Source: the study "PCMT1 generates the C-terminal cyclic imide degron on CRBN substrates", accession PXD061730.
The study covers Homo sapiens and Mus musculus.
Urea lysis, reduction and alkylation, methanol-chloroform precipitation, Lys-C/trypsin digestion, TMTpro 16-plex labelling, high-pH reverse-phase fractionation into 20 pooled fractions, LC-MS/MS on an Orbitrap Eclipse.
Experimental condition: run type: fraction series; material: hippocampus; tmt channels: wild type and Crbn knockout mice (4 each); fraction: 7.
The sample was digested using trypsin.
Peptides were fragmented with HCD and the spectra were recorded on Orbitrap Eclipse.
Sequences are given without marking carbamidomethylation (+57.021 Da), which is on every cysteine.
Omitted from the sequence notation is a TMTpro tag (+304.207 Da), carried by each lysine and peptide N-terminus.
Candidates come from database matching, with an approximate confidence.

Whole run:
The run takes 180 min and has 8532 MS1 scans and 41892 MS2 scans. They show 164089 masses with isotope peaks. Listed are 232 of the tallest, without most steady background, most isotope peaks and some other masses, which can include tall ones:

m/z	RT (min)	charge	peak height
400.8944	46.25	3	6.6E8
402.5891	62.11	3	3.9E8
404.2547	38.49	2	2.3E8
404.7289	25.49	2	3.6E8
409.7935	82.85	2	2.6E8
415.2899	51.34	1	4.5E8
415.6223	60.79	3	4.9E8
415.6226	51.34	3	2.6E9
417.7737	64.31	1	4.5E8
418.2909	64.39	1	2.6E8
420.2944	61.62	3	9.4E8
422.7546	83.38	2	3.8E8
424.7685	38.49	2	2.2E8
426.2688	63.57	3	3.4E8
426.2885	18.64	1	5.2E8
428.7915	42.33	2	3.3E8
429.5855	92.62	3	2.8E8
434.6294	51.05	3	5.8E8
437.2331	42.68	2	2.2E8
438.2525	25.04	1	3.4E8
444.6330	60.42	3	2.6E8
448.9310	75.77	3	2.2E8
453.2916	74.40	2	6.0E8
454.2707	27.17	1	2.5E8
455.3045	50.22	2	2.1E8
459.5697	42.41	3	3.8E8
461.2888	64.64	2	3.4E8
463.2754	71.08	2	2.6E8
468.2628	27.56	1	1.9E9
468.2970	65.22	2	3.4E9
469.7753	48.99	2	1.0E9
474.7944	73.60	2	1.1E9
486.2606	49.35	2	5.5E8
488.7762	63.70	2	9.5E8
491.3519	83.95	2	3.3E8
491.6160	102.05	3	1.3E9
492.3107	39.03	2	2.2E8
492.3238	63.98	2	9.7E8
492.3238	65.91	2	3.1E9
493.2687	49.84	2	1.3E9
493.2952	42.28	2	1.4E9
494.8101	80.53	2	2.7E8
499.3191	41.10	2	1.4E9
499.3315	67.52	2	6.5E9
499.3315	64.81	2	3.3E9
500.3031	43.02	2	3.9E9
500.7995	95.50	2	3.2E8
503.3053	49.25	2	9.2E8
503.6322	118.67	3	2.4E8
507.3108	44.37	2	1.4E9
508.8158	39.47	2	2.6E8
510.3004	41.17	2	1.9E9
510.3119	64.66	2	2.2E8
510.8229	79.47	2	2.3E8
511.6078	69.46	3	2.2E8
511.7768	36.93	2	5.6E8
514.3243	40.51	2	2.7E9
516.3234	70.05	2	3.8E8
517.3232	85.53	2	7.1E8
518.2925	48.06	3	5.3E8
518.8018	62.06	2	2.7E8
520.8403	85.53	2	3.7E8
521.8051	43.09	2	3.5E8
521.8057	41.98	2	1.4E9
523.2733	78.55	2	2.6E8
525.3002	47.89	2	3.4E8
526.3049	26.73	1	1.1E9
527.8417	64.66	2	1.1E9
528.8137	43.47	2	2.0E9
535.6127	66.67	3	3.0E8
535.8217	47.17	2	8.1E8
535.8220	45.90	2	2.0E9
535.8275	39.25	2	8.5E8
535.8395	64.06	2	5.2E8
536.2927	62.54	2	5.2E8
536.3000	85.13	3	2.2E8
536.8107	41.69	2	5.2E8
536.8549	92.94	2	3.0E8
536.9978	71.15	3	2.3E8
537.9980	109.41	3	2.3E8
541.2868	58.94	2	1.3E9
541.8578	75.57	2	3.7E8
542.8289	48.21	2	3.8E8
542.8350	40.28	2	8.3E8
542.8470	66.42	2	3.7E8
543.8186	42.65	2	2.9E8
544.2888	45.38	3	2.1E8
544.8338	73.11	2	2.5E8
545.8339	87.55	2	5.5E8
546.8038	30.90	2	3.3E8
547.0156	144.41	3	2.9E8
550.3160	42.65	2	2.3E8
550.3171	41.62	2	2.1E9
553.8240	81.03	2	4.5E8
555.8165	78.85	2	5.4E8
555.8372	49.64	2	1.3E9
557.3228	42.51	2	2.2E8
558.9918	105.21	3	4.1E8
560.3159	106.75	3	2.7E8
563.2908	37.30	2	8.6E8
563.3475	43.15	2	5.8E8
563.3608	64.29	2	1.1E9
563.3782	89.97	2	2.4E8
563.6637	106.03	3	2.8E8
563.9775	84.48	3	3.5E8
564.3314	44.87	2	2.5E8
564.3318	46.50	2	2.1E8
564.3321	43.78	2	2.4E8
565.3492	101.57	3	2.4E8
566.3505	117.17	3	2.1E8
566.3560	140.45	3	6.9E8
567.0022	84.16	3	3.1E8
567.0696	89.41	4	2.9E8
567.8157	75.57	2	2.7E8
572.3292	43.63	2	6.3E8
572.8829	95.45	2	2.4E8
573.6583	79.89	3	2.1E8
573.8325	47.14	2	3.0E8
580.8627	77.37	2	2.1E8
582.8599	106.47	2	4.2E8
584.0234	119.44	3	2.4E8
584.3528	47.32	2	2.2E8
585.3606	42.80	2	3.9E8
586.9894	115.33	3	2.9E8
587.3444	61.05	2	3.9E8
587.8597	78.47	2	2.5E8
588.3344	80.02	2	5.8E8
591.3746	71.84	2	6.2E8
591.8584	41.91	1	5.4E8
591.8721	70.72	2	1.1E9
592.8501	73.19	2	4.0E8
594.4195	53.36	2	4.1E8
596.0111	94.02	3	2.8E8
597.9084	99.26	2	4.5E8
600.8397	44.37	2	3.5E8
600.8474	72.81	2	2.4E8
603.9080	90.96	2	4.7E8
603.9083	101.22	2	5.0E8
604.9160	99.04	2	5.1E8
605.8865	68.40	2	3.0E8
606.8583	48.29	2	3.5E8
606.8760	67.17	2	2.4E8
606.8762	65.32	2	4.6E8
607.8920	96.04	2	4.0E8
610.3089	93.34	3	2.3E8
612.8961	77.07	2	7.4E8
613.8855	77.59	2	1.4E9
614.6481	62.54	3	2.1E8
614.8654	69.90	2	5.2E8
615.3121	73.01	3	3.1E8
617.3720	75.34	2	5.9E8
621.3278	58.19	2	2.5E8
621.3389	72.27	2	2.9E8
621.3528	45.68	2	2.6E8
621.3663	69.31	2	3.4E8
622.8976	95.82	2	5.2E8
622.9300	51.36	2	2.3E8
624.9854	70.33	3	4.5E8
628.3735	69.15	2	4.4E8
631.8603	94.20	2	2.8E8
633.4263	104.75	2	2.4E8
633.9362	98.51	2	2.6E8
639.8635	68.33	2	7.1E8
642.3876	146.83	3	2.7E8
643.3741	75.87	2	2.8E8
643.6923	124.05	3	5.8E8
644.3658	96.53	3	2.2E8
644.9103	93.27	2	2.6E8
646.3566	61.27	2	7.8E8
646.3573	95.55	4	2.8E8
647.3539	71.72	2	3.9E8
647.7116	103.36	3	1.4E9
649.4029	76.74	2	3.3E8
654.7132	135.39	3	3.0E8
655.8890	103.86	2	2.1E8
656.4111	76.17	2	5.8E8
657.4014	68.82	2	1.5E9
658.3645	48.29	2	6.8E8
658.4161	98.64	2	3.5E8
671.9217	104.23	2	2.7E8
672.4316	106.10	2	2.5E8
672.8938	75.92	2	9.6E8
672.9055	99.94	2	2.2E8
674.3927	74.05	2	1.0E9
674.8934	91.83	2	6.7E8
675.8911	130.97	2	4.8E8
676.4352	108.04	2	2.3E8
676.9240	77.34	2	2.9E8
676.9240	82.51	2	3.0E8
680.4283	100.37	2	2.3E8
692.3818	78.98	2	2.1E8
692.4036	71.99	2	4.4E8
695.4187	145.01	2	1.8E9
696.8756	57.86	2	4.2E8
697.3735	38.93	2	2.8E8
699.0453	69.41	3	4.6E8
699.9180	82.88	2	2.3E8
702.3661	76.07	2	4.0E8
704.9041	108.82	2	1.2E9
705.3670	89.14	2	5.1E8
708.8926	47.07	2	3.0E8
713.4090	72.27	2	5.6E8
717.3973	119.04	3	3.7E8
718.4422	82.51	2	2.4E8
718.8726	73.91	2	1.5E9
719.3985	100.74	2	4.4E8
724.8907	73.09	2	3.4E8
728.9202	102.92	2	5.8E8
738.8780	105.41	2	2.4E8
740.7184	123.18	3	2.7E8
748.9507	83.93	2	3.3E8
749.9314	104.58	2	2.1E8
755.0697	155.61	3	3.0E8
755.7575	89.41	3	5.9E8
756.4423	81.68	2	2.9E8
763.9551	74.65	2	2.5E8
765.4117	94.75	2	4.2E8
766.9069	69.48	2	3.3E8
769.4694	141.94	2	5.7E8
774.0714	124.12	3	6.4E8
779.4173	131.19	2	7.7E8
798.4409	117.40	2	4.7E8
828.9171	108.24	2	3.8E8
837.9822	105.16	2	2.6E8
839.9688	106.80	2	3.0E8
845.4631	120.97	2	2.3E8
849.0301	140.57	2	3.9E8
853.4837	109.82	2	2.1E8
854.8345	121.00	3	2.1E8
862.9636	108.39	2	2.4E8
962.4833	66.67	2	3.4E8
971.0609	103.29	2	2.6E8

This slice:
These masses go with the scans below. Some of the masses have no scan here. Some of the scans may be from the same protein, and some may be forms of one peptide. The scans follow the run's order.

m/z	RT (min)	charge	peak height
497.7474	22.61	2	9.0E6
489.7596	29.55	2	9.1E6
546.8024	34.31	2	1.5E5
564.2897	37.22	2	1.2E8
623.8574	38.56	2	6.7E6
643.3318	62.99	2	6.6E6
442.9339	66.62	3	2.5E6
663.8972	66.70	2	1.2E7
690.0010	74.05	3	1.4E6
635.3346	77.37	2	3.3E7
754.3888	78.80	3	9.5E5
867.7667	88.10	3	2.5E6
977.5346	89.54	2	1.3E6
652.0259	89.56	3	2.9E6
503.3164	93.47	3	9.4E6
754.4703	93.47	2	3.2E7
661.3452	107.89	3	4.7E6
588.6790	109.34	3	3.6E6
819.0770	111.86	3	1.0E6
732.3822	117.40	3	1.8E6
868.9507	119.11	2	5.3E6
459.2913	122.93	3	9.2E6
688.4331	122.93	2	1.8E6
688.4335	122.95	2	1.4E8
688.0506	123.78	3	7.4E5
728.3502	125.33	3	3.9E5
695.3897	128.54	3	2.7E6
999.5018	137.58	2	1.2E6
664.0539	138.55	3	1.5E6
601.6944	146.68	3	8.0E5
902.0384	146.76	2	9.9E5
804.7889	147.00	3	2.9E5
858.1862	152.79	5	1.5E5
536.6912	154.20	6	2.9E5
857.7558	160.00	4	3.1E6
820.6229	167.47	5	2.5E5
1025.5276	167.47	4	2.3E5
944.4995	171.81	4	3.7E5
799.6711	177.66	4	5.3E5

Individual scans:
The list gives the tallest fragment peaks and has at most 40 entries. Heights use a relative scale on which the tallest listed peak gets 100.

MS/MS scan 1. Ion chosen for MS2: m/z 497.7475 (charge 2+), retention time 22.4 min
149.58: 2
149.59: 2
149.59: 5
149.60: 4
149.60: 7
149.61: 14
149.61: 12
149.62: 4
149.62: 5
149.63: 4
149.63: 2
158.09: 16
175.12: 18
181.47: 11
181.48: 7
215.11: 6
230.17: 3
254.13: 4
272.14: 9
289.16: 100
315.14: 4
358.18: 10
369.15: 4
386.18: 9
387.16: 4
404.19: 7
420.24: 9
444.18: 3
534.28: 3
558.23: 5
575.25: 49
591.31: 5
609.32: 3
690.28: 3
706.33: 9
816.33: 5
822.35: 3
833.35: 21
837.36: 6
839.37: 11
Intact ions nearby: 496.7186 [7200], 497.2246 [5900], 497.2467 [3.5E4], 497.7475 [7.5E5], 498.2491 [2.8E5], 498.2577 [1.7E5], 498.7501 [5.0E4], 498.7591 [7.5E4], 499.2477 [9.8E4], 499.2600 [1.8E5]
Assignments: 175.12 -> y1, 289.16 -> y3, 404.19 -> y4, 575.25 -> y7, 420.24 -> b1, 534.28 -> b3, 591.31 -> b4, 706.33 -> b5, 158.09 -> y1-NH3, 215.11 -> y2-NH3, 272.14 -> y3-NH3, 386.18 -> y4-H2O, 387.16 -> y4-NH3, 444.18 -> y5-NH3, 558.23 -> y7-NH3
Top hit: DGGGDGGR
Confidence: 99%
Lower-ranked matches: -

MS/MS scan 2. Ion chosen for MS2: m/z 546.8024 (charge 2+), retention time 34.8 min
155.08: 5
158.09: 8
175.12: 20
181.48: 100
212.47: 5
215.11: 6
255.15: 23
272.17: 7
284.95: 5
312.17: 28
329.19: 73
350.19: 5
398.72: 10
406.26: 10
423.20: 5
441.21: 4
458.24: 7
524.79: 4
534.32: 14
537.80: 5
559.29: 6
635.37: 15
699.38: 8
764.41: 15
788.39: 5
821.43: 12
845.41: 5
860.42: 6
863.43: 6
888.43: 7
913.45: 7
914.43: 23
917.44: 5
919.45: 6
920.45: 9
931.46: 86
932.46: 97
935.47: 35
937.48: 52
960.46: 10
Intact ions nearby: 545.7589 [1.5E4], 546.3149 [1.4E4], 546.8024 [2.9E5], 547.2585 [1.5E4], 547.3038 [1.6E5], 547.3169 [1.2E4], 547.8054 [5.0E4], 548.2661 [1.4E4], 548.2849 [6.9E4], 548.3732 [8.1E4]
Assignments: 175.12 -> y1, 272.17 -> y2, 329.19 -> y3, 458.24 -> y4, 559.29 -> y5, 406.26 -> b1, 534.32 -> b2, 635.37 -> b3, 764.41 -> b4, 821.43 -> b5, 158.09 -> y1-NH3, 255.15 -> y2-NH3, 312.17 -> y3-NH3, 441.21 -> y4-NH3, 537.80 -> precursor-H2O++
Top hit: TQTEGPR
Confidence: 99%
Lower-ranked matches: -

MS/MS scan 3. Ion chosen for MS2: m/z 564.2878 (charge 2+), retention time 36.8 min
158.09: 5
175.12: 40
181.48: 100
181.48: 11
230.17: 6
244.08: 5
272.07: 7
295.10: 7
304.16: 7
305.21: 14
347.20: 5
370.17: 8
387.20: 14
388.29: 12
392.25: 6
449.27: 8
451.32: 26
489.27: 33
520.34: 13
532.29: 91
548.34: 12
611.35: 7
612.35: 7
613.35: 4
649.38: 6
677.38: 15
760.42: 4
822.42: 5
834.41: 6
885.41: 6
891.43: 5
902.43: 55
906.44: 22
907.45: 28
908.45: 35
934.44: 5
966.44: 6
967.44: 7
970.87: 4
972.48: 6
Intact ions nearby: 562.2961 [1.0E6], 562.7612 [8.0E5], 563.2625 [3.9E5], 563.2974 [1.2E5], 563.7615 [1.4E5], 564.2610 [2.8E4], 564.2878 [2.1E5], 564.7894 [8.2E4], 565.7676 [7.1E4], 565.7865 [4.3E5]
Assignments: 175.12 -> y1, 304.16 -> y2, 392.25 -> b1, 449.27 -> b2, 548.34 -> b3, 677.38 -> b4, 158.09 -> y1-NH3, 387.20 -> y3-CH4SO, 760.42 -> b5-CH4SO, 520.34 -> a3, 649.38 -> a4, 532.29 -> precursor-CH4SO++, 305.21 -> cleaved tag
Top hit: SGVEM[Oxidation]ER
Confidence: 99%
Lower-ranked matches: -

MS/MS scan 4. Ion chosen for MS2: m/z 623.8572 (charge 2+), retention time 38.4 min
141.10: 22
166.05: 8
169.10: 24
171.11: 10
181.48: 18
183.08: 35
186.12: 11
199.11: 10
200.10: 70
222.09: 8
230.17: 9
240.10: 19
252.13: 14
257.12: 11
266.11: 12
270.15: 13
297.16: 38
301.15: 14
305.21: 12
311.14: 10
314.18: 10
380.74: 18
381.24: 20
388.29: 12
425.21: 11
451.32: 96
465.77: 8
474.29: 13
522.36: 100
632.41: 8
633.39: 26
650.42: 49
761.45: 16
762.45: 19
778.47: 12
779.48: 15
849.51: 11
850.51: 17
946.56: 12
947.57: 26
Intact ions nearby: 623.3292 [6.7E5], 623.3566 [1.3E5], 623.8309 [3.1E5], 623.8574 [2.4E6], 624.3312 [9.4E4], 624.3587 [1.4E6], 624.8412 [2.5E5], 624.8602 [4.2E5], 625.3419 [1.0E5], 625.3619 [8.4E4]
Assignments: none made
Top hit: not identified

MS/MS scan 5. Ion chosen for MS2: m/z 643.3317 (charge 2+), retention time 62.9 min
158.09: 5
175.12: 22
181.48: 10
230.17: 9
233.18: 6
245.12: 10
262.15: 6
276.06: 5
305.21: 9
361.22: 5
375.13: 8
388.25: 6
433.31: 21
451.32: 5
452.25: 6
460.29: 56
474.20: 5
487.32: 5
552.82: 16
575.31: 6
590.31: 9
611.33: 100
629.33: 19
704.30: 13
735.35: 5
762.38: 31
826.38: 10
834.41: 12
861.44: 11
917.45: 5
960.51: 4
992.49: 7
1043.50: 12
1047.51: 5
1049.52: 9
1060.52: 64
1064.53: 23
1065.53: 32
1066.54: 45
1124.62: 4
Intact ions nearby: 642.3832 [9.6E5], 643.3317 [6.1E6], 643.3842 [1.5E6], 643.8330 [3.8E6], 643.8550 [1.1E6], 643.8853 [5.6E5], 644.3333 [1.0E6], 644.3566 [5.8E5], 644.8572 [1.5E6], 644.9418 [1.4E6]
Assignments: 175.12 -> y1, 262.15 -> y2, 361.22 -> y3, 460.29 -> y4, 575.31 -> y5, 735.35 -> y6, 834.41 -> y7, 452.25 -> b1, 826.38 -> b4, 158.09 -> y1-NH3, 245.12 -> y2-NH3, 487.32 -> b2-CH4SO, 762.38 -> b4-CH4SO, 861.44 -> b5-CH4SO, 960.51 -> b6-CH4SO, 611.33 -> precursor-CH4SO++, 375.13 -> internal-VCD, 474.20 -> internal-VCDV, 305.21 -> cleaved tag
Top hit: M[Oxidation]VCDVVSR
Confidence: 99%
Lower-ranked matches: -

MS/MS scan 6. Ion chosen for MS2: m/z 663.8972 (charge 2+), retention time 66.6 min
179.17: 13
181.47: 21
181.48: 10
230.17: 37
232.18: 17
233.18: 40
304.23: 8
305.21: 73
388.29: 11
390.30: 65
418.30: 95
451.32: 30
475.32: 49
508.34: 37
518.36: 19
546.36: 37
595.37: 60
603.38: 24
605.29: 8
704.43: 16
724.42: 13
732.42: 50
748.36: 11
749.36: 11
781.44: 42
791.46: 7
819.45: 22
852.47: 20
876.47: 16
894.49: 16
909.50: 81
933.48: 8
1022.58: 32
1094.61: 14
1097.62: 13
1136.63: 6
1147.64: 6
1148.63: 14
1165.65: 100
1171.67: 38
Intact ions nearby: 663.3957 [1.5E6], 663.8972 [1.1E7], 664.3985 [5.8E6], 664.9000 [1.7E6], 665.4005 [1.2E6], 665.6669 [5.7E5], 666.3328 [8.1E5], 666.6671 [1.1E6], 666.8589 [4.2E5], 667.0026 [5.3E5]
Assignments: 451.32 -> y1, 508.34 -> y2, 595.37 -> y3, 724.42 -> y4, 781.44 -> y5, 852.47 -> y6, 909.50 -> y7, 418.30 -> b1, 475.32 -> b2, 546.36 -> b3, 603.38 -> b4, 732.42 -> b5, 819.45 -> b6, 876.47 -> b7, 390.30 -> a1, 518.36 -> a3, 704.43 -> a5, 791.46 -> a6, 305.21 -> cleaved tag
Top hit: LGAGESGK
Confidence: 99%
Lower-ranked matches: -

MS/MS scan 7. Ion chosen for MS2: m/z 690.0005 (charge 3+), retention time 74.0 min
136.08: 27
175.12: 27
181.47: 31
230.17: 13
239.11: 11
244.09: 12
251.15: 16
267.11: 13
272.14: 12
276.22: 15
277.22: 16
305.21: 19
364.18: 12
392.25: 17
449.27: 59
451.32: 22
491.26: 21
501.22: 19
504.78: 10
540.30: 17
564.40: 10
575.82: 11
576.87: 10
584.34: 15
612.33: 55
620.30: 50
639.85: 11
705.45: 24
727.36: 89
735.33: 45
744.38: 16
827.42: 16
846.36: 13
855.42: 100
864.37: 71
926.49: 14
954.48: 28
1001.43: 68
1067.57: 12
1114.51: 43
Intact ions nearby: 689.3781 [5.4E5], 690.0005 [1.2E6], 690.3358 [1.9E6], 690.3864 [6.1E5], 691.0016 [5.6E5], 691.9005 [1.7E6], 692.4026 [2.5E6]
Assignments: 175.12 -> y1, 491.26 -> y4, 620.30 -> y5, 735.33 -> y6, 864.37 -> y7, 1001.43 -> y8, 501.22 -> y8++, 1114.51 -> y9, 392.25 -> b1, 449.27 -> b2, 612.33 -> b3, 727.36 -> b4, 855.42 -> b5, 954.48 -> b6, 1067.57 -> b7, 272.14 -> y2-NH3, 846.36 -> y7-H2O, 584.34 -> a3, 827.42 -> a5, 926.49 -> a6, 239.11 -> internal-HE-CO, 244.09 -> internal-DQ, 251.15 -> internal-LH, 267.11 -> internal-HE, 136.08 -> immonium Y, 305.21 -> cleaved tag
Top hit: SGYDQVLHEDETTNR
Confidence: 99%
Lower-ranked matches: -

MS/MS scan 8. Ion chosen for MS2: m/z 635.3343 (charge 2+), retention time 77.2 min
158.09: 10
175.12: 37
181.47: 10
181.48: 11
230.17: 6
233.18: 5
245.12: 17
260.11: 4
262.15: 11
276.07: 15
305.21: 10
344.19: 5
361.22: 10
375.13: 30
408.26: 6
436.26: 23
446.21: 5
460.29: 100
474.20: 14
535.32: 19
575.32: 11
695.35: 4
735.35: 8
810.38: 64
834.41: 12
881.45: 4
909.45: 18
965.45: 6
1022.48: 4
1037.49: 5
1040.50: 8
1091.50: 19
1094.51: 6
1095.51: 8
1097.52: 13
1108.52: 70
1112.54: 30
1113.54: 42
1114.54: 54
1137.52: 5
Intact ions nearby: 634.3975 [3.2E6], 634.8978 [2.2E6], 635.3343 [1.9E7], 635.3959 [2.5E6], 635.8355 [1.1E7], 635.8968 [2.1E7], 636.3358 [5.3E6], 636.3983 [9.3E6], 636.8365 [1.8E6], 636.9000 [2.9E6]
Relative to scan 5, the neutral mass is about 15.99 Da lighter. Recurring here: scan 5's y1, y2, y3, y4, y5, y6 and y7. Shifted by that mass: scan 5's b1 to 436.26, b4 to 810.38.
Assignments: 175.12 -> y1, 262.15 -> y2, 361.22 -> y3, 460.29 -> y4, 575.32 -> y5, 735.35 -> y6, 834.41 -> y7, 436.26 -> b1, 535.32 -> b2, 695.35 -> b3, 810.38 -> b4, 909.45 -> b5, 158.09 -> y1-NH3, 245.12 -> y2-NH3, 344.19 -> y3-NH3, 408.26 -> a1, 881.45 -> a5, 260.11 -> internal-VC, 276.07 -> internal-CD, 375.13 -> internal-VCD, 474.20 -> internal-VCDV, 305.21 -> cleaved tag
Top hit: MVCDVVSR
Confidence: 99%
Lower-ranked matches: -

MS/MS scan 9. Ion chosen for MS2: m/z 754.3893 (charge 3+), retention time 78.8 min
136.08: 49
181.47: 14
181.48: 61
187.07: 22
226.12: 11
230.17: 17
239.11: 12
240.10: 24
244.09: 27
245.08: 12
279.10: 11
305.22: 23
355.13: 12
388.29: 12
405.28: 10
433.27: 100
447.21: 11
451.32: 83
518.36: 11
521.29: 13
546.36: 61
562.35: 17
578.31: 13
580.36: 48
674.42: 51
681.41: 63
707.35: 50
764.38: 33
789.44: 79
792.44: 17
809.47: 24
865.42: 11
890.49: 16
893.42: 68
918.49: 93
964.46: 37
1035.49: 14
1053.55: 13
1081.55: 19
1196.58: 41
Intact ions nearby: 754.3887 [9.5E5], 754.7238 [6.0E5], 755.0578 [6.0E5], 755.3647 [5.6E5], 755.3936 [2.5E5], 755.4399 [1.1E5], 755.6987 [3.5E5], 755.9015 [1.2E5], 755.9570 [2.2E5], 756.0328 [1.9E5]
Assignments: 451.32 -> y1, 580.36 -> y2, 681.41 -> y3, 809.47 -> y4, 433.27 -> b1, 546.36 -> b2, 674.42 -> b3, 789.44 -> b4, 918.49 -> b5, 1081.55 -> b6, 1196.58 -> b7, 562.35 -> y2-H2O, 792.44 -> y4-NH3, 405.28 -> a1, 518.36 -> a2, 890.49 -> a5, 1053.55 -> a6, 244.09 -> internal-QD, 245.08 -> internal-DE, 279.10 -> internal-YD, 136.08 -> immonium Y, 305.22 -> cleaved tag
Top hit: QLQDEYDQQQTEK
Confidence: 99%
Lower-ranked matches: -

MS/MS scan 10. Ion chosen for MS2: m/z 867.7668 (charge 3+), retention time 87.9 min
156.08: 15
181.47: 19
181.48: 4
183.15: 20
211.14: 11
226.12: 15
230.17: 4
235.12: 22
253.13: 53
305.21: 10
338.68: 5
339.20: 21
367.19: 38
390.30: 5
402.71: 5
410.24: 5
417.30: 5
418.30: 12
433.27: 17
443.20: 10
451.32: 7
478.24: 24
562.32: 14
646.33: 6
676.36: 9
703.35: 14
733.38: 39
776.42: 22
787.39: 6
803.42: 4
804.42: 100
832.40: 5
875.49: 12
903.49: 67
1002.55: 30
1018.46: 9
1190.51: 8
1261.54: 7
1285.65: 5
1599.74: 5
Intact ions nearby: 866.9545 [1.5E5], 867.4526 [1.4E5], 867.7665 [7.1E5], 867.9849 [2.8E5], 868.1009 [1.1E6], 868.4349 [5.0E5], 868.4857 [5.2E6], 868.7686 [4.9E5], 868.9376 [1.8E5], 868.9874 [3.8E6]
Assignments: 156.08 -> y1, 253.13 -> y2, 478.24 -> y4, 646.33 -> y6, 703.35 -> y7, 832.40 -> y8, 1018.46 -> y10, 1190.51 -> y12, 1261.54 -> y13, 1599.74 -> y16, 433.27 -> b1, 562.32 -> b2, 676.36 -> b3, 733.38 -> b4, 804.42 -> b5, 903.49 -> b6, 1002.55 -> b7, 235.12 -> y2-H2O, 787.39 -> b5-NH3, 776.42 -> a5, 875.49 -> a6, 183.15 -> internal-PL-CO, 211.14 -> internal-PL, 226.12 -> internal-PQ, 339.20 -> internal-PLQ, 410.24 -> internal-PLQA, 305.21 -> cleaved tag
Top hit: QENGAVVPLQAGDGEEGPAPQPH
Confidence: 99%
Lower-ranked matches: -

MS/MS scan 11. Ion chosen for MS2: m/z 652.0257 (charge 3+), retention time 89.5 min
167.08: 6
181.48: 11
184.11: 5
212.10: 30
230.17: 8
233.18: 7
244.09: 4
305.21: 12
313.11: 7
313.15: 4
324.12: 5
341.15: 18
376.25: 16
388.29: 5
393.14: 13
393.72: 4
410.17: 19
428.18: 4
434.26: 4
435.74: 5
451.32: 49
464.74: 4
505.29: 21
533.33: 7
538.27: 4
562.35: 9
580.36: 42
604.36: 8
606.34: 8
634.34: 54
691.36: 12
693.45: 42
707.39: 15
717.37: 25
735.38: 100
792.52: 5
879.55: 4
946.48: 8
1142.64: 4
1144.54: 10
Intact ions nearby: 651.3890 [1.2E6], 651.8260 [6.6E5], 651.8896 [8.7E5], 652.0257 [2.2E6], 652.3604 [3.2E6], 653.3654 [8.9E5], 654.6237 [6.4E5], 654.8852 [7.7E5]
Assignments: 451.32 -> y1, 580.36 -> y2, 693.45 -> y3, 792.52 -> y4, 879.55 -> y5, 376.25 -> b1, 505.29 -> b2, 634.34 -> b3, 735.38 -> b4, 946.48 -> b6, 562.35 -> y2-H2O, 717.37 -> b4-H2O, 1144.54 -> b8-H2O, 606.34 -> a3, 707.39 -> a4, 184.11 -> internal-PN-CO, 212.10 -> internal-PN, 244.09 -> internal-NE, 313.15 -> internal-TPN, 341.15 -> internal-PNE, 428.18 -> internal-PNES, 305.21 -> cleaved tag
Top hit: AEETPNESVLEK
Confidence: 99%
Lower-ranked matches: -

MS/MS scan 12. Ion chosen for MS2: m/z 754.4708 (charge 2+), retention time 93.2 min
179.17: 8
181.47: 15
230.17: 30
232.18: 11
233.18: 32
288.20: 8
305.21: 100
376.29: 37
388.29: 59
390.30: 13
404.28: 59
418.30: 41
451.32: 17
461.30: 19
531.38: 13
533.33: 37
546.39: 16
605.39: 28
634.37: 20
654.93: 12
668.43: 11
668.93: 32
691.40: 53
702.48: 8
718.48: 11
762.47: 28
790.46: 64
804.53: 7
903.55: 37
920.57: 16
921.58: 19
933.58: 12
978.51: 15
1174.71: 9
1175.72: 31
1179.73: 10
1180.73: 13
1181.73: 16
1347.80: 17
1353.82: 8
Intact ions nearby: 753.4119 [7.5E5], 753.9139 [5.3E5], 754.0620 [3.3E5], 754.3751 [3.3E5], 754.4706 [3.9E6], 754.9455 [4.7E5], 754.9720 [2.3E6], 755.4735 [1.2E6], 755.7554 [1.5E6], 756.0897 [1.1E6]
Assignments: 605.39 -> y3, 718.48 -> y4, 404.28 -> b1, 533.33 -> b2, 634.37 -> b3, 691.40 -> b4, 790.46 -> b5, 903.55 -> b6, 668.43 -> b7++, 376.29 -> a1, 762.47 -> a5, 702.48 -> internal-GVLK, 305.21 -> cleaved tag
Top hit: VETGVLKPG
Confidence: 99%
Lower-ranked matches: -

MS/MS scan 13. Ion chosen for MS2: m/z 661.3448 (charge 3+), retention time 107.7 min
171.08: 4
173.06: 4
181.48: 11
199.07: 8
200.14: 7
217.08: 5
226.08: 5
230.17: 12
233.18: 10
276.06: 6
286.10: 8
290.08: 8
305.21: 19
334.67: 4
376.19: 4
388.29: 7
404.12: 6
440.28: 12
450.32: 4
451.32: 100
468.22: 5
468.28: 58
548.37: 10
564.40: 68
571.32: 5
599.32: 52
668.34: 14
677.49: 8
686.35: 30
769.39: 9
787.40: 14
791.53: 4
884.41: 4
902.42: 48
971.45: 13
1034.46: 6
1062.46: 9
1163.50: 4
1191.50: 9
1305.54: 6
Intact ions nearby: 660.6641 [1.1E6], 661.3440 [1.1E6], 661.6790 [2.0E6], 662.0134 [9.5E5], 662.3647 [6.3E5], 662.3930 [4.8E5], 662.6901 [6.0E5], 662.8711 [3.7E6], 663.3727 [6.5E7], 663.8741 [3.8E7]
Assignments: 451.32 -> y1, 564.40 -> y2, 677.49 -> y3, 791.53 -> y4, 468.28 -> b1, 599.32 -> b2, 686.35 -> b3, 787.40 -> b4, 902.42 -> b5, 1062.46 -> b6, 1191.50 -> b7, 1305.54 -> b8, 668.34 -> b3-H2O, 769.39 -> b4-H2O, 884.41 -> b5-H2O, 440.28 -> a1, 571.32 -> a2, 1034.46 -> a6, 1163.50 -> a7, 199.07 -> internal-TD-H2O, 217.08 -> internal-TD, 276.06 -> internal-DC, 290.08 -> internal-CE, 404.12 -> internal-CEN, 305.21 -> cleaved tag
Top hit: YMSTDCENLLK
Confidence: 99%
Lower-ranked matches: -

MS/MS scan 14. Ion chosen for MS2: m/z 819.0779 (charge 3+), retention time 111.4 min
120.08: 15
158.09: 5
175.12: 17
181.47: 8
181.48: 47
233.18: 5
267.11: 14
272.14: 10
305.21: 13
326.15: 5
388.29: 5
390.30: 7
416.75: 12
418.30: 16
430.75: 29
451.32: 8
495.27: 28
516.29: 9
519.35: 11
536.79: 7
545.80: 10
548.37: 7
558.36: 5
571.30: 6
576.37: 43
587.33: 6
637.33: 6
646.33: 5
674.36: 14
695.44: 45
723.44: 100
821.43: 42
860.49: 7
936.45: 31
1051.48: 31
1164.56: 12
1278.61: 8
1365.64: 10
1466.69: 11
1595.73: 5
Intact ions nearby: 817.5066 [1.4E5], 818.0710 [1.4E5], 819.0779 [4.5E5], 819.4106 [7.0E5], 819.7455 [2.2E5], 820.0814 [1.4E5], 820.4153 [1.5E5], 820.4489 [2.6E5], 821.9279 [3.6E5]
Assignments: 175.12 -> y1, 516.29 -> y5, 587.33 -> y6, 674.36 -> y7, 821.43 -> y8, 936.45 -> y9, 1051.48 -> y10, 1164.56 -> y11, 1278.61 -> y12, 1365.64 -> y13, 1466.69 -> y14, 1595.73 -> y15, 418.30 -> b1, 519.35 -> b2, 576.37 -> b3, 723.44 -> b4, 860.49 -> b5, 430.75 -> b5++, 495.27 -> b6++, 545.80 -> b7++, 646.33 -> b9++, 158.09 -> y1-NH3, 272.14 -> y2-NH3, 558.36 -> b3-H2O, 536.79 -> b7-H2O++, 637.33 -> b9-H2O++, 390.30 -> a1, 548.37 -> a3, 695.44 -> a4, 267.11 -> internal-HE, 120.08 -> immonium F, 305.21 -> cleaved tag
Top hit: LTGFHETSNIN[Deamidated]DFSAGVANR
Confidence: 99%
Lower-ranked matches: -

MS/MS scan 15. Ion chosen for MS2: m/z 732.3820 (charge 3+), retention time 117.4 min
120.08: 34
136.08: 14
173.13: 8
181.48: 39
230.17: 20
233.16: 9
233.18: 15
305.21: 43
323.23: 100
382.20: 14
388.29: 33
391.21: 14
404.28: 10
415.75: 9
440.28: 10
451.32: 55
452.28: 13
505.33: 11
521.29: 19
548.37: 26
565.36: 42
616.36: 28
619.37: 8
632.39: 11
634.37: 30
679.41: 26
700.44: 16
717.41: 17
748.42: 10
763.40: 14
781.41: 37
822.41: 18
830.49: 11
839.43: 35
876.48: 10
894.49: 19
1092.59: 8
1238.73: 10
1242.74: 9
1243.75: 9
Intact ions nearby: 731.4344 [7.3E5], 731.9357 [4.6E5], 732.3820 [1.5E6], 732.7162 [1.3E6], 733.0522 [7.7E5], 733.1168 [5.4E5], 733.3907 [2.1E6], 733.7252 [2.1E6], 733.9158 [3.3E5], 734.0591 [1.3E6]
Assignments: 451.32 -> y1, 565.36 -> y2, 679.41 -> y3, 839.43 -> y4, 521.29 -> b2, 634.37 -> b3, 781.41 -> b4, 894.49 -> b5, 822.41 -> y4-NH3, 616.36 -> b3-H2O, 717.41 -> b4-CH4SO, 763.40 -> b4-H2O, 830.49 -> b5-CH4SO, 876.48 -> b5-H2O, 1092.59 -> b7-CH4SO, 120.08 -> immonium F, 305.21 -> cleaved tag
Top hit: ESLM[Oxidation]LFDSICNNK
Confidence: 99%
Lower-ranked matches: -

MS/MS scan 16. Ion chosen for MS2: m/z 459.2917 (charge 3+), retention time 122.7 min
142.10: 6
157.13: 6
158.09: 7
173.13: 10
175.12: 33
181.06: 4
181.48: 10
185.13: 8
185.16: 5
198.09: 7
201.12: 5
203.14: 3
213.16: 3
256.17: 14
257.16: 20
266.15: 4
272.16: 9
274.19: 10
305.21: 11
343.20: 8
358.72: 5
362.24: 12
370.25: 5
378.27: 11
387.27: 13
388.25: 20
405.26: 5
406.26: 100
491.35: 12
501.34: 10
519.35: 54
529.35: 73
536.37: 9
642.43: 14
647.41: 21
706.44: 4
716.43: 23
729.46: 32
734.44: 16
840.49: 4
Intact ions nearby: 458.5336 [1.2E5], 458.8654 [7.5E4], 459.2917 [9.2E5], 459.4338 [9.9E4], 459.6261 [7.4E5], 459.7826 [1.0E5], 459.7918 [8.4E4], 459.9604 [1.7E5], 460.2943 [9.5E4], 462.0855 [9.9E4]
Assignments: 175.12 -> y1, 274.19 -> y2, 387.27 -> y3, 529.35 -> y5, 642.43 -> y6, 729.46 -> y7, 406.26 -> b1, 519.35 -> b2, 647.41 -> b3, 734.44 -> b4, 158.09 -> y1-NH3, 257.16 -> y2-NH3, 370.25 -> y3-NH3, 840.49 -> y8-NH3, 501.34 -> b2-H2O, 716.43 -> b4-H2O, 378.27 -> a1, 491.35 -> a2, 706.44 -> a4, 157.13 -> internal-LA-CO, 173.13 -> internal-SL-CO, 185.13 -> internal-LA, 185.16 -> internal-IV-CO, 201.12 -> internal-SL, 213.16 -> internal-IV, 256.17 -> internal-LAA, 272.16 -> internal-SLA, 343.20 -> internal-SLAA, 305.21 -> cleaved tag
Top hit: TIQSLAAIVR
Confidence: 99%
Lower-ranked matches: -

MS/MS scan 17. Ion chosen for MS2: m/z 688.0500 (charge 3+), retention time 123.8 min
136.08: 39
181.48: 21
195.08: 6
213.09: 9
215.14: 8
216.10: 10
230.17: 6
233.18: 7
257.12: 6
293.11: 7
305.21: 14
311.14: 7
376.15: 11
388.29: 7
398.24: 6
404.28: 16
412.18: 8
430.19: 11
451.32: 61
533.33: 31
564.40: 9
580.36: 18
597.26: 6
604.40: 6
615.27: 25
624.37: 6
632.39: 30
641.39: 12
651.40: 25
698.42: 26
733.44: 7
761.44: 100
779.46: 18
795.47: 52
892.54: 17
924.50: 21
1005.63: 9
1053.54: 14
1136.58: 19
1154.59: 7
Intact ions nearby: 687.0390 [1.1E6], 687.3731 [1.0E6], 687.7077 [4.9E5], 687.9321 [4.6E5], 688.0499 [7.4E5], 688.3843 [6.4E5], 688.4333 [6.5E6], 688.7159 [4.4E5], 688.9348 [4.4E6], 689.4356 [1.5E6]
Assignments: none made
Top hit: unknown

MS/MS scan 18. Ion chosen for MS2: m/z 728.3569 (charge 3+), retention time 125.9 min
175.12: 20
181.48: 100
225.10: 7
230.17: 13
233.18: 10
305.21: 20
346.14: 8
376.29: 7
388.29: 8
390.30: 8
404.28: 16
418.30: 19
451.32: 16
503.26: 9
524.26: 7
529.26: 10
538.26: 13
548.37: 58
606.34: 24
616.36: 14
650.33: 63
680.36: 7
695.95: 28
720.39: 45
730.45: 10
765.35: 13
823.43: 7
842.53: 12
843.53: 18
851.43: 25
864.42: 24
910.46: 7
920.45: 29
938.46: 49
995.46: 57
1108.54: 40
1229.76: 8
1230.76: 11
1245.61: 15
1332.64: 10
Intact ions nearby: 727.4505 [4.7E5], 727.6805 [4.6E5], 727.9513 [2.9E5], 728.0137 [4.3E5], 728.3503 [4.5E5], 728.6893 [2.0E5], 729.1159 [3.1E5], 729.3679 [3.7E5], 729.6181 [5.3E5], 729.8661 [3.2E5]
Assignments: 175.12 -> y1, 503.26 -> y4, 650.33 -> y5, 765.35 -> y6, 864.42 -> y7, 995.46 -> y8, 1108.54 -> y9, 1245.61 -> y10, 1332.64 -> y11, 404.28 -> b1, 606.34 -> b3, 720.39 -> b4, 851.43 -> b5, 938.46 -> b6, 538.26 -> b7++, 920.45 -> b6-H2O, 529.26 -> b7-H2O++, 376.29 -> a1, 823.43 -> a5, 910.46 -> a6, 225.10 -> internal-SH, 346.14 -> internal-MVD, 305.21 -> cleaved tag
Top hit: VSDNMSHLMVDFAQER
Confidence: 99%
Lower-ranked matches: -

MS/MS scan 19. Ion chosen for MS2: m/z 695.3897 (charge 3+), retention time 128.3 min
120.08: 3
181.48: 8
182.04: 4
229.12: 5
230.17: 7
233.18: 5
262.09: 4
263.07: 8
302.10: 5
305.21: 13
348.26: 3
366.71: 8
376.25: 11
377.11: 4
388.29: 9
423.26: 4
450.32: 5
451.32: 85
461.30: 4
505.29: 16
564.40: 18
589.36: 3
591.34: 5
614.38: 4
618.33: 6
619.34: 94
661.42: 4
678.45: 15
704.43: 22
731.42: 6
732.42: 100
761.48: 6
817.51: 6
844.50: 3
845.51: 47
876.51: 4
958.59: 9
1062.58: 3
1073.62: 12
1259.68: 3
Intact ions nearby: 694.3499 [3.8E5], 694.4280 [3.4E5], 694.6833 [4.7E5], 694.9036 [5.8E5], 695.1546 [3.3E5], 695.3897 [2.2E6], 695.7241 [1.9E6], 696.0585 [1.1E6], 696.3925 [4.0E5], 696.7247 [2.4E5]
Assignments: 451.32 -> y1, 564.40 -> y2, 678.45 -> y3, 376.25 -> b1, 505.29 -> b2, 619.34 -> b3, 732.42 -> b4, 845.51 -> b5, 958.59 -> b6, 1073.62 -> b7, 1259.68 -> b9, 661.42 -> y3-NH3, 761.48 -> y4-CH4SO, 876.51 -> y5-CH4SO, 1062.58 -> y7-CH4SO, 348.26 -> a1, 591.34 -> a3, 704.43 -> a4, 817.51 -> a5, 229.12 -> internal-LD, 262.09 -> internal-M[Oxidation]N, 263.07 -> internal-DM[Oxidation], 302.10 -> internal-DAD, 377.11 -> internal-DM[Oxidation]N, 305.21 -> cleaved tag
Top hit: AENLLLDADM[Oxidation]NIK
Confidence: 99%
Lower-ranked matches: -

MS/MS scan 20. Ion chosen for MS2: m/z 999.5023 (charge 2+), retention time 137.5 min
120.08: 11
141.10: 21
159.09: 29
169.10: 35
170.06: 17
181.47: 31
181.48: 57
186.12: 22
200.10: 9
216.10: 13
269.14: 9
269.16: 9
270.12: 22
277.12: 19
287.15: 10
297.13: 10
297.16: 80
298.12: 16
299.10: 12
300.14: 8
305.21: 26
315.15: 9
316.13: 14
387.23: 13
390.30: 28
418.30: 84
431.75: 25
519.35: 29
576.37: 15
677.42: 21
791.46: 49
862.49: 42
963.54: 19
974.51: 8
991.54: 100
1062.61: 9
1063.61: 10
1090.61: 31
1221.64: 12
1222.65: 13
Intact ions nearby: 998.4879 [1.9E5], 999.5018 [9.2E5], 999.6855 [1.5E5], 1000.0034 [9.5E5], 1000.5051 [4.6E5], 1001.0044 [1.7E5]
Assignments: 418.30 -> b1, 519.35 -> b2, 576.37 -> b3, 677.42 -> b4, 791.46 -> b5, 862.49 -> b6, 991.54 -> b7, 1090.61 -> b8, 1221.64 -> b9, 277.12 -> y2-H2O, 974.51 -> b7-NH3, 390.30 -> a1, 963.54 -> a7, 1062.61 -> a8, 141.10 -> internal-PA-CO, 169.10 -> internal-PA, 200.10 -> internal-AQ, 287.15 -> internal-QW-CO, 297.16 -> internal-PAQ, 298.12 -> internal-WE-H2O, 300.14 -> internal-MPA, 315.15 -> internal-QW, 316.13 -> internal-WE, 120.08 -> immonium F, 159.09 -> immonium W, 305.21 -> cleaved tag, 1063.61 -> a8 13C, 1222.65 -> b9 13C
Top hit: ITGTNAEVMPAQWEF
Confidence: 99%
Lower-ranked matches: -

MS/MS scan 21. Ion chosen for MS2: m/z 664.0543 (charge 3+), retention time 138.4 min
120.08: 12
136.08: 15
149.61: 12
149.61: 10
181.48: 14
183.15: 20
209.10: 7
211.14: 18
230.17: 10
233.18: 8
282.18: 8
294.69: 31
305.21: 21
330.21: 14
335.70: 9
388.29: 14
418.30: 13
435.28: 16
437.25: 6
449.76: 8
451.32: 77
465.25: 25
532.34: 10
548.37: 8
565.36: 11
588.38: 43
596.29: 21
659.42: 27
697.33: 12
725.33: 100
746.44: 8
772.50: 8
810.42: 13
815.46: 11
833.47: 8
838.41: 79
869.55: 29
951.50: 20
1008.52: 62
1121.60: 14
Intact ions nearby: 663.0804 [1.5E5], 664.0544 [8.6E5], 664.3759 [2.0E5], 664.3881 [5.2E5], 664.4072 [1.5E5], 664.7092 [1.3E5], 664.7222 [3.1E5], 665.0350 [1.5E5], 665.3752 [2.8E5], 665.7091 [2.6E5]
Assignments: 451.32 -> y1, 588.38 -> y2, 294.69 -> y2++, 659.42 -> y3, 330.21 -> y3++, 772.50 -> y4, 869.55 -> y5, 435.28 -> y5++, 465.25 -> b1, 596.29 -> b2, 725.33 -> b3, 838.41 -> b4, 951.50 -> b5, 1008.52 -> b6, 1121.60 -> b7, 437.25 -> a1, 697.33 -> a3, 810.42 -> a4, 183.15 -> internal-LP-CO, 209.10 -> internal-AH, 211.14 -> internal-LP, 282.18 -> internal-PLA, 305.21 -> cleaved tag
Top hit: CMELIGLPLAHK
Confidence: 99%
Lower-ranked matches: -

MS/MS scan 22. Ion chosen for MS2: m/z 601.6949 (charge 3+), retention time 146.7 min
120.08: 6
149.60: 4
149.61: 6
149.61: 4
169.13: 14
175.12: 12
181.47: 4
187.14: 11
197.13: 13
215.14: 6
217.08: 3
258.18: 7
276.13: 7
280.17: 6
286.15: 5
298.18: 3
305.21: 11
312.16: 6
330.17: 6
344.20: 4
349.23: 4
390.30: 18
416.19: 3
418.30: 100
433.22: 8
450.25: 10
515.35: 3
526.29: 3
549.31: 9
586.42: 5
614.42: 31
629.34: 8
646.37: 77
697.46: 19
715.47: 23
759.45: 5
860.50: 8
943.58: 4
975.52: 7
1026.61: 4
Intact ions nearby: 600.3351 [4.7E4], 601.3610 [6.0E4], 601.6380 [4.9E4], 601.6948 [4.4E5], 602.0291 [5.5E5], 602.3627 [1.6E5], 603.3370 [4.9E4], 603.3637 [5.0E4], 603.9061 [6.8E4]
Assignments: 175.12 -> y1, 450.25 -> y3, 549.31 -> y4, 646.37 -> y5, 759.45 -> y6, 860.50 -> y7, 975.52 -> y8, 418.30 -> b1, 515.35 -> b2, 614.42 -> b3, 715.47 -> b4, 943.58 -> b6, 286.15 -> y2-NH3, 433.22 -> y3-NH3, 629.34 -> y5-NH3, 697.46 -> b4-H2O, 1026.61 -> b7-H2O, 390.30 -> a1, 586.42 -> a3, 169.13 -> internal-PV-CO, 187.14 -> internal-TL-CO, 197.13 -> internal-PV, 215.14 -> internal-TL, 217.08 -> internal-DT, 276.13 -> internal-FQ, 280.17 -> internal-PVT-H2O, 298.18 -> internal-PVT, 312.16 -> internal-TLD-H2O, 330.17 -> internal-TLD, 344.20 -> internal-PVF, 526.29 -> internal-PVTLD, 120.08 -> immonium F, 305.21 -> cleaved tag
Top hit: IPVTLDTIPVFQR
Confidence: 99%
Lower-ranked matches: -

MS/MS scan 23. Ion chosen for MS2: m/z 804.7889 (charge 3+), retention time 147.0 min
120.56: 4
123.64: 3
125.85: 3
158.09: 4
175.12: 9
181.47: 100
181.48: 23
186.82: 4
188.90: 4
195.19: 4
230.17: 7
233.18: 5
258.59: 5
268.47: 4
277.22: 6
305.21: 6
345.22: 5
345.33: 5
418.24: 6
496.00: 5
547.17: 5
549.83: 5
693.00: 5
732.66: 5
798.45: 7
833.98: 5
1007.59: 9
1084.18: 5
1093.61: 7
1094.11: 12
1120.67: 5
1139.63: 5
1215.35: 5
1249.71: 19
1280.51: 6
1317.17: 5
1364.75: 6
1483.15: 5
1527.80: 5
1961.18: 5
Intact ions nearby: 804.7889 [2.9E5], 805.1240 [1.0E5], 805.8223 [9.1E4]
Assignments: 175.12 -> y1, 345.22 -> y3, 1007.59 -> y9, 1120.67 -> y10, 1249.71 -> y11, 1364.75 -> y12, 1527.80 -> y13, 158.09 -> y1-NH3, 798.45 -> precursor-H2O+++, 305.21 -> cleaved tag
Top hit: M[Oxidation]KYDEITATYLLLGR picked at isotope +1
Confidence: 99%
Lower-ranked matches: -

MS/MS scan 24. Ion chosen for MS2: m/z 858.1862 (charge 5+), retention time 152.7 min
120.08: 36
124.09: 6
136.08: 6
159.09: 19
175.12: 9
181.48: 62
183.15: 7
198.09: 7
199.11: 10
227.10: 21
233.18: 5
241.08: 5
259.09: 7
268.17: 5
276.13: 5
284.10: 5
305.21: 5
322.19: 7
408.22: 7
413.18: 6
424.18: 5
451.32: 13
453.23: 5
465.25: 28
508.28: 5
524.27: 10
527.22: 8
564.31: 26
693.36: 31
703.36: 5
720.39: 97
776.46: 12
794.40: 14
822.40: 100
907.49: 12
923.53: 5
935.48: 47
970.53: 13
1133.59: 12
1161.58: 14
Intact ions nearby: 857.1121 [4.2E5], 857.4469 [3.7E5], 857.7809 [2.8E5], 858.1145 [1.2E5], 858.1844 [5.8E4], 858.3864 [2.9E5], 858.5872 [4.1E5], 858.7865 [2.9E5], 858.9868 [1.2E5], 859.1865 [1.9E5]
Assignments: 175.12 -> y1, 322.19 -> y2, 453.23 -> y3, 524.27 -> y4, 720.39 -> y6, 970.53 -> y8, 1133.59 -> y9, 465.25 -> b1, 564.31 -> b2, 693.36 -> b3, 822.40 -> b4, 935.48 -> b5, 1161.58 -> b7, 703.36 -> y6-NH3, 794.40 -> a4, 907.49 -> a5, 199.11 -> internal-PE-CO, 227.10 -> internal-PE, 241.08 -> internal-EE-H2O, 259.09 -> internal-EE, 268.17 -> internal-PVA, 276.13 -> internal-FQ, 413.18 -> internal-PEW, 527.22 -> internal-PEWN, 120.08 -> immonium F, 136.08 -> immonium Y, 159.09 -> immonium W, 305.21 -> cleaved tag
Top hit: CVEELPEWNFDGSSTFQSEGSNSDM[Oxidation]YLHPVAMFR
Confidence: 90%
Lower-ranked matches: -

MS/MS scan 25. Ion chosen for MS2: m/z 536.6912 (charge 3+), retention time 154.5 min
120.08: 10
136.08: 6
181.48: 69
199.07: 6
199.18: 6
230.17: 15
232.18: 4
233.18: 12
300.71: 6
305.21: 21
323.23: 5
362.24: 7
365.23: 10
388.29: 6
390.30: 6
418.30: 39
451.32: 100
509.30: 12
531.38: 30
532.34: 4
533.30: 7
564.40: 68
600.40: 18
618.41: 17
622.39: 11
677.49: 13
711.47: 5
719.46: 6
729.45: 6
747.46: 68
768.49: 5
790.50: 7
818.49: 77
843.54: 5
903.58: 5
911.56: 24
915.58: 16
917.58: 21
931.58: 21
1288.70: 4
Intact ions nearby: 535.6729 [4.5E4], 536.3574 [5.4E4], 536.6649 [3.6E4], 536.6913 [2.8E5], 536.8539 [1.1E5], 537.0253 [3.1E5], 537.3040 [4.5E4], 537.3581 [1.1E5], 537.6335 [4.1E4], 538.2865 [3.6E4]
Assignments: 451.32 -> y1, 564.40 -> y2, 677.49 -> y3, 418.30 -> b1, 531.38 -> b2, 618.41 -> b3, 747.46 -> b4, 818.49 -> b5, 931.58 -> b6, 600.40 -> b3-H2O, 729.45 -> b4-H2O, 390.30 -> a1, 719.46 -> a4, 790.50 -> a5, 903.58 -> a6, 305.21 -> cleaved tag
Top hit: LLSEALILK
Confidence: 99%
Lower-ranked matches: -

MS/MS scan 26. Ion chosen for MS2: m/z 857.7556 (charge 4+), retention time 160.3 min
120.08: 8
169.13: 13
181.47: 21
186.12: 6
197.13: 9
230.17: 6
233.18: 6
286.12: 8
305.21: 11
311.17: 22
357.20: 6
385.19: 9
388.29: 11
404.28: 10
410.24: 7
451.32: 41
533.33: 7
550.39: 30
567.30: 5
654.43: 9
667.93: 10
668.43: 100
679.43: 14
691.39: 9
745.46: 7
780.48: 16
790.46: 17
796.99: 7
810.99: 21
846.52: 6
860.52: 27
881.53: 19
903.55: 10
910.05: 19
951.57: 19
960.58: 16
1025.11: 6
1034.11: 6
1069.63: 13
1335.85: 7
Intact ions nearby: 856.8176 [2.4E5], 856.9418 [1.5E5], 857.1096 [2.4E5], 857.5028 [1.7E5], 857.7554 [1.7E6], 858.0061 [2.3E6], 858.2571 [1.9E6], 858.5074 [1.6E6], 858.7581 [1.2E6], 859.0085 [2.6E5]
Compared with scan 12, this peptide measures about 1920.07 Da heavier. Shared peaks include that scan's b1, b2, b4, b5, b6 and b7++.
Assignments: 451.32 -> y1, 550.39 -> y2, 679.43 -> y3, 780.48 -> y4, 881.53 -> y5, 404.28 -> b1, 533.33 -> b2, 691.39 -> b4, 790.46 -> b5, 903.55 -> b6, 1335.85 -> b7, 668.43 -> b7++, 745.46 -> b9++, 810.99 -> b10++, 860.52 -> b11++, 910.05 -> b12++, 960.58 -> b13++, 1034.11 -> b14++, 1069.63 -> b15++, 951.57 -> b13-H2O++, 1025.11 -> b14-H2O++, 169.13 -> internal-PV-CO, 197.13 -> internal-PV, 286.12 -> internal-PGM, 311.17 -> internal-PVN, 385.19 -> internal-PGMV, 410.24 -> internal-PVNV, 120.08 -> immonium F, 305.21 -> cleaved tag
Top hit: VETGVLKPGMVVTFAPVNVTTEVK
Confidence: 99%
Lower-ranked matches: -

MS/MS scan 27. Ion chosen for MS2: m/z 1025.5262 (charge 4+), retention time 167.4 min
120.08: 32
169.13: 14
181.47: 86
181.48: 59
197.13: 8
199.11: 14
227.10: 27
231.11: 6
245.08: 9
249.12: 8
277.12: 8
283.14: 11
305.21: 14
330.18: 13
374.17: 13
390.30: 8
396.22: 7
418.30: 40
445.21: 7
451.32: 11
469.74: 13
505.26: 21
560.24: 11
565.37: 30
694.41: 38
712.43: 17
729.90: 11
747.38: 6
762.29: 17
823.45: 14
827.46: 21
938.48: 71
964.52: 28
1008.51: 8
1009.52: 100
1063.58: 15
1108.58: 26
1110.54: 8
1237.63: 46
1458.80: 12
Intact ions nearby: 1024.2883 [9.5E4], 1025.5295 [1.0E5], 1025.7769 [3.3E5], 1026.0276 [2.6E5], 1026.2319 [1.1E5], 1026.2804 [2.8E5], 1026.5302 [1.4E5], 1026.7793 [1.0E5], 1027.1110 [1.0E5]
Assignments: 451.32 -> y1, 712.43 -> y3, 827.46 -> y4, 964.52 -> y5, 1063.58 -> y6, 1458.80 -> y10, 729.90 -> y10++, 1110.54 -> y17++, 418.30 -> b1, 565.37 -> b2, 694.41 -> b3, 823.45 -> b4, 938.48 -> b5, 1009.52 -> b6, 1108.58 -> b7, 1237.63 -> b8, 390.30 -> a1, 169.13 -> internal-VP-CO, 197.13 -> internal-VP, 199.11 -> internal-PE-CO, 227.10 -> internal-PE, 245.08 -> internal-ED, 249.12 -> internal-FE-CO, 277.12 -> internal-FE, 283.14 -> internal-PAN, 374.17 -> internal-PEF, 396.22 -> internal-PANI, 445.21 -> internal-PEFA, 560.24 -> internal-PEFAD, 120.08 -> immonium F, 305.21 -> cleaved tag
Top hit: IFEEDAVEFISVPVPEFADSDPANIVHDFNK
Confidence: 99%
Lower-ranked matches: -

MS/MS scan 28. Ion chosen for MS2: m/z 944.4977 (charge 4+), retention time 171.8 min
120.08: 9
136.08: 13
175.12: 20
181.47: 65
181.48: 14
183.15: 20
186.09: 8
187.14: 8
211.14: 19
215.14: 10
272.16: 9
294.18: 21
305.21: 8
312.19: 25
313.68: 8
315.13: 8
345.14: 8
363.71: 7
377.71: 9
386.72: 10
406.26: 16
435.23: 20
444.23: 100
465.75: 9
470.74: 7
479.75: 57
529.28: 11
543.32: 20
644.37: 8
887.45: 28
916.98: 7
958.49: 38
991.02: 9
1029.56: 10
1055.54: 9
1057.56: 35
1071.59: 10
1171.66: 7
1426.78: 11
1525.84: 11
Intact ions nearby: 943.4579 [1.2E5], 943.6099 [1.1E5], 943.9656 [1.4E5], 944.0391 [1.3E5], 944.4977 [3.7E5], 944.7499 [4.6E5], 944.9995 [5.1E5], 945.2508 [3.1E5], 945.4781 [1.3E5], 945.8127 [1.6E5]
Assignments: 175.12 -> y1, 1071.59 -> y6, 1426.78 -> y9, 1525.84 -> y10, 916.98 -> y13++, 406.26 -> b1, 543.32 -> b2, 272.16 -> b2++, 644.37 -> b3, 386.72 -> b4++, 887.45 -> b5, 444.23 -> b5++, 958.49 -> b6, 479.75 -> b6++, 1057.56 -> b7, 529.28 -> b7++, 313.68 -> b3-H2O++, 377.71 -> b4-H2O++, 435.23 -> b5-H2O++, 470.74 -> b6-H2O++, 1029.56 -> a7, 183.15 -> internal-PL-CO, 186.09 -> internal-GQ, 187.14 -> internal-LT-CO, 211.14 -> internal-PL, 215.14 -> internal-LT, 294.18 -> internal-PLT-H2O, 312.19 -> internal-PLT, 315.13 -> internal-QDA, 345.14 -> internal-TQD, 120.08 -> immonium F, 136.08 -> immonium Y, 305.21 -> cleaved tag
Top hit: THTQDAVPLTLGQEFSGYVQQVKYAM[Oxidation]T[Dehydrated]R
Confidence: 35%
Lower-ranked matches: -

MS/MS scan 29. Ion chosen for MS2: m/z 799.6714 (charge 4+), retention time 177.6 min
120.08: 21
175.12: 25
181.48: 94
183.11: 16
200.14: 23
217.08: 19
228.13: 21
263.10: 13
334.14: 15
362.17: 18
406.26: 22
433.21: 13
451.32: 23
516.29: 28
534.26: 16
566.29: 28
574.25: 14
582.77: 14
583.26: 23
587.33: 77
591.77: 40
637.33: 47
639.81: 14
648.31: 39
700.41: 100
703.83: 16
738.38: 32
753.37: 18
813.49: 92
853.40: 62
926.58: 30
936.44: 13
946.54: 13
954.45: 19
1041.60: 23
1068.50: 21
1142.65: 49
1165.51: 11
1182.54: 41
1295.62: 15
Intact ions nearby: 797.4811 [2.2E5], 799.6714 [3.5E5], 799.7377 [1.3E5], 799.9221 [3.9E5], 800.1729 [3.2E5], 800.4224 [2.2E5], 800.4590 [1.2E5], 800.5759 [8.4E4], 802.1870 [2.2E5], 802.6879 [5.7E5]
Assignments: 175.12 -> y1, 516.29 -> y4, 587.33 -> y5, 700.41 -> y6, 813.49 -> y7, 926.58 -> y8, 1041.60 -> y9, 1142.65 -> y10, 406.26 -> b1, 566.29 -> b2, 637.33 -> b3, 738.38 -> b4, 853.40 -> b5, 954.45 -> b6, 1068.50 -> b7, 1182.54 -> b8, 1295.62 -> b9, 936.44 -> b6-H2O, 1165.51 -> b8-NH3, 200.14 -> internal-NI-CO, 217.08 -> internal-TD, 228.13 -> internal-NI, 263.10 -> internal-FD, 334.14 -> internal-FDA, 362.17 -> internal-VFD, 433.21 -> internal-VFDA, 120.08 -> immonium F
Top hit: TCATDTNNIQVVFDAVTDIIIANNLR
Confidence: 99%
Lower-ranked matches: -

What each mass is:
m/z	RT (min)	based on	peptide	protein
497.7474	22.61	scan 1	DGGGDGGR	Tars1
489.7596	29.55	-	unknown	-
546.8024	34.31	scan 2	TQTEGPR	Prrt2
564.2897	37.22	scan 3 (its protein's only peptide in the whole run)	SGVEM[Oxidation]ER	Stambpl1 (rests on one peptide)
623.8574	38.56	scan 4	unknown	-
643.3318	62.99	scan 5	M[Oxidation]VCDVVSR	Gnao1
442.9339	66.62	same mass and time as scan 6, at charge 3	LGAGESGK	Gnao1 (or a close relative)
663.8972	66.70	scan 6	LGAGESGK	Gnao1 (or a close relative)
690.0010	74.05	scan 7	SGYDQVLHEDETTNR	Gnao1
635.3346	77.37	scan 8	MVCDVVSR	Gnao1
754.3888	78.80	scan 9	QLQDEYDQQQTEK	Rbsn
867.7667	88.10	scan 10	QENGAVVPLQAGDGEEGPAPQPH	Prrt2
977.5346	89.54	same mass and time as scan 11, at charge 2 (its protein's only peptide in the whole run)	AEETPNESVLEK	Nasp (rests on one peptide)
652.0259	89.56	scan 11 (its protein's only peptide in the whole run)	AEETPNESVLEK	Nasp (rests on one peptide)
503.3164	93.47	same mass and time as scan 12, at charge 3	VETGVLKPG	Eef1a1 (or a close relative)
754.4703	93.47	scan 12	VETGVLKPG	Eef1a1 (or a close relative)
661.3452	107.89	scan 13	YMSTDCENLLK	Mark3 (or a close relative)
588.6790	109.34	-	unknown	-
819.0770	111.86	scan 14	LTGFHETSNIN[Deamidated]DFSAGVANR	Glul
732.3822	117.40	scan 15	ESLM[Oxidation]LFDSICNNK	Gnao1
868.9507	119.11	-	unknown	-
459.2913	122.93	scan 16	TIQSLAAIVR	Gnao1
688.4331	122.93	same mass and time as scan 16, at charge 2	TIQSLAAIVR	Gnao1
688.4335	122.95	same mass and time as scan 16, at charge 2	TIQSLAAIVR	Gnao1
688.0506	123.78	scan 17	unknown	-
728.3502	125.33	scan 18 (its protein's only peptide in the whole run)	VSDNMSHLMVDFAQER	Fsd1 (rests on one peptide)
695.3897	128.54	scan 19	AENLLLDADM[Oxidation]NIK	Mark3 (or a close relative)
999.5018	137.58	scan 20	ITGTNAEVMPAQWEF	Glul
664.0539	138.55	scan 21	CMELIGLPLAHK	Rbsn
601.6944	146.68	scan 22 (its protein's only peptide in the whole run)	IPVTLDTIPVFQR	Ganc (rests on one peptide)
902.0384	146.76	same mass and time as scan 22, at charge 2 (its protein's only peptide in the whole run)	IPVTLDTIPVFQR	Ganc (rests on one peptide)
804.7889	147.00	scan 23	M[Oxidation]KYDEITATYLLLGR picked at isotope +1	Mark3
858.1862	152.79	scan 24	CVEELPEWNFDGSSTFQSEGSNSDM[Oxidation]YLHPVAMFR	Glul
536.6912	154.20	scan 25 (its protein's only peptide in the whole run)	LLSEALILK	Mtfmt (rests on one peptide)
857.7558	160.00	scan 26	VETGVLKPGMVVTFAPVNVTTEVK	Eef1a1 (or a close relative)
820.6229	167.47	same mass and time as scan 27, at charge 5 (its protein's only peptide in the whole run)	IFEEDAVEFISVPVPEFADSDPANIVHDFNK	Itm2b (rests on one peptide)
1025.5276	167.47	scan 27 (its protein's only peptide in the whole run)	IFEEDAVEFISVPVPEFADSDPANIVHDFNK	Itm2b (rests on one peptide)
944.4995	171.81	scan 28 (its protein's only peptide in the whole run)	THTQDAVPLTLGQEFSGYVQQVKYAM[Oxidation]T[Dehydrated]R (only a guess)	FH, if the peptide is right (rests on one peptide)
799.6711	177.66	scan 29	TCATDTNNIQVVFDAVTDIIIANNLR	Gnao1

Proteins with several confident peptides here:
- Scans 2 and 10: 2 peptides of Proline-rich transmembrane protein 2 (Prrt2, E9PUL5). These scans cover residues 20-26 and 185-207 of its 346 residues.
- Scans 5, 6, 7, 8, 15, 16 and 29: 6 peptides of Guanine nucleotide-binding protein G(o) subunit alpha (Gnao1, P18872). These scans cover residues 39-46, 77-86, 106-113, 229-243, 246-258 and 324-349 of its 354 residues. 1 of the peptides could also come from a close relative.
- Scans 9 and 21: 2 peptides of Rabenosyn-5 (Rbsn, Q80Y56). These scans cover residues 189-200 and 490-502 of its 783 residues.
- Scans 12 and 26: 2 peptides of Elongation factor 1-alpha 1 (Eef1a1, P10126). These scans cover residues 267-290 of its 462 residues. Each could also come from a close relative.
- Scans 13, 19 and 23: 3 peptides of MAP/microtubule affinity-regulating kinase 3 (Mark3, Q03141). These scans cover residues 181-193, 275-285 and 352-366 of its 753 residues. 2 of the peptides could also come from a close relative.
- Scans 14, 20 and 24: 3 peptides of Glutamine synthetase (Glul, P15105). These scans cover residues 53-86, 190-204 and 300-319 of its 373 residues.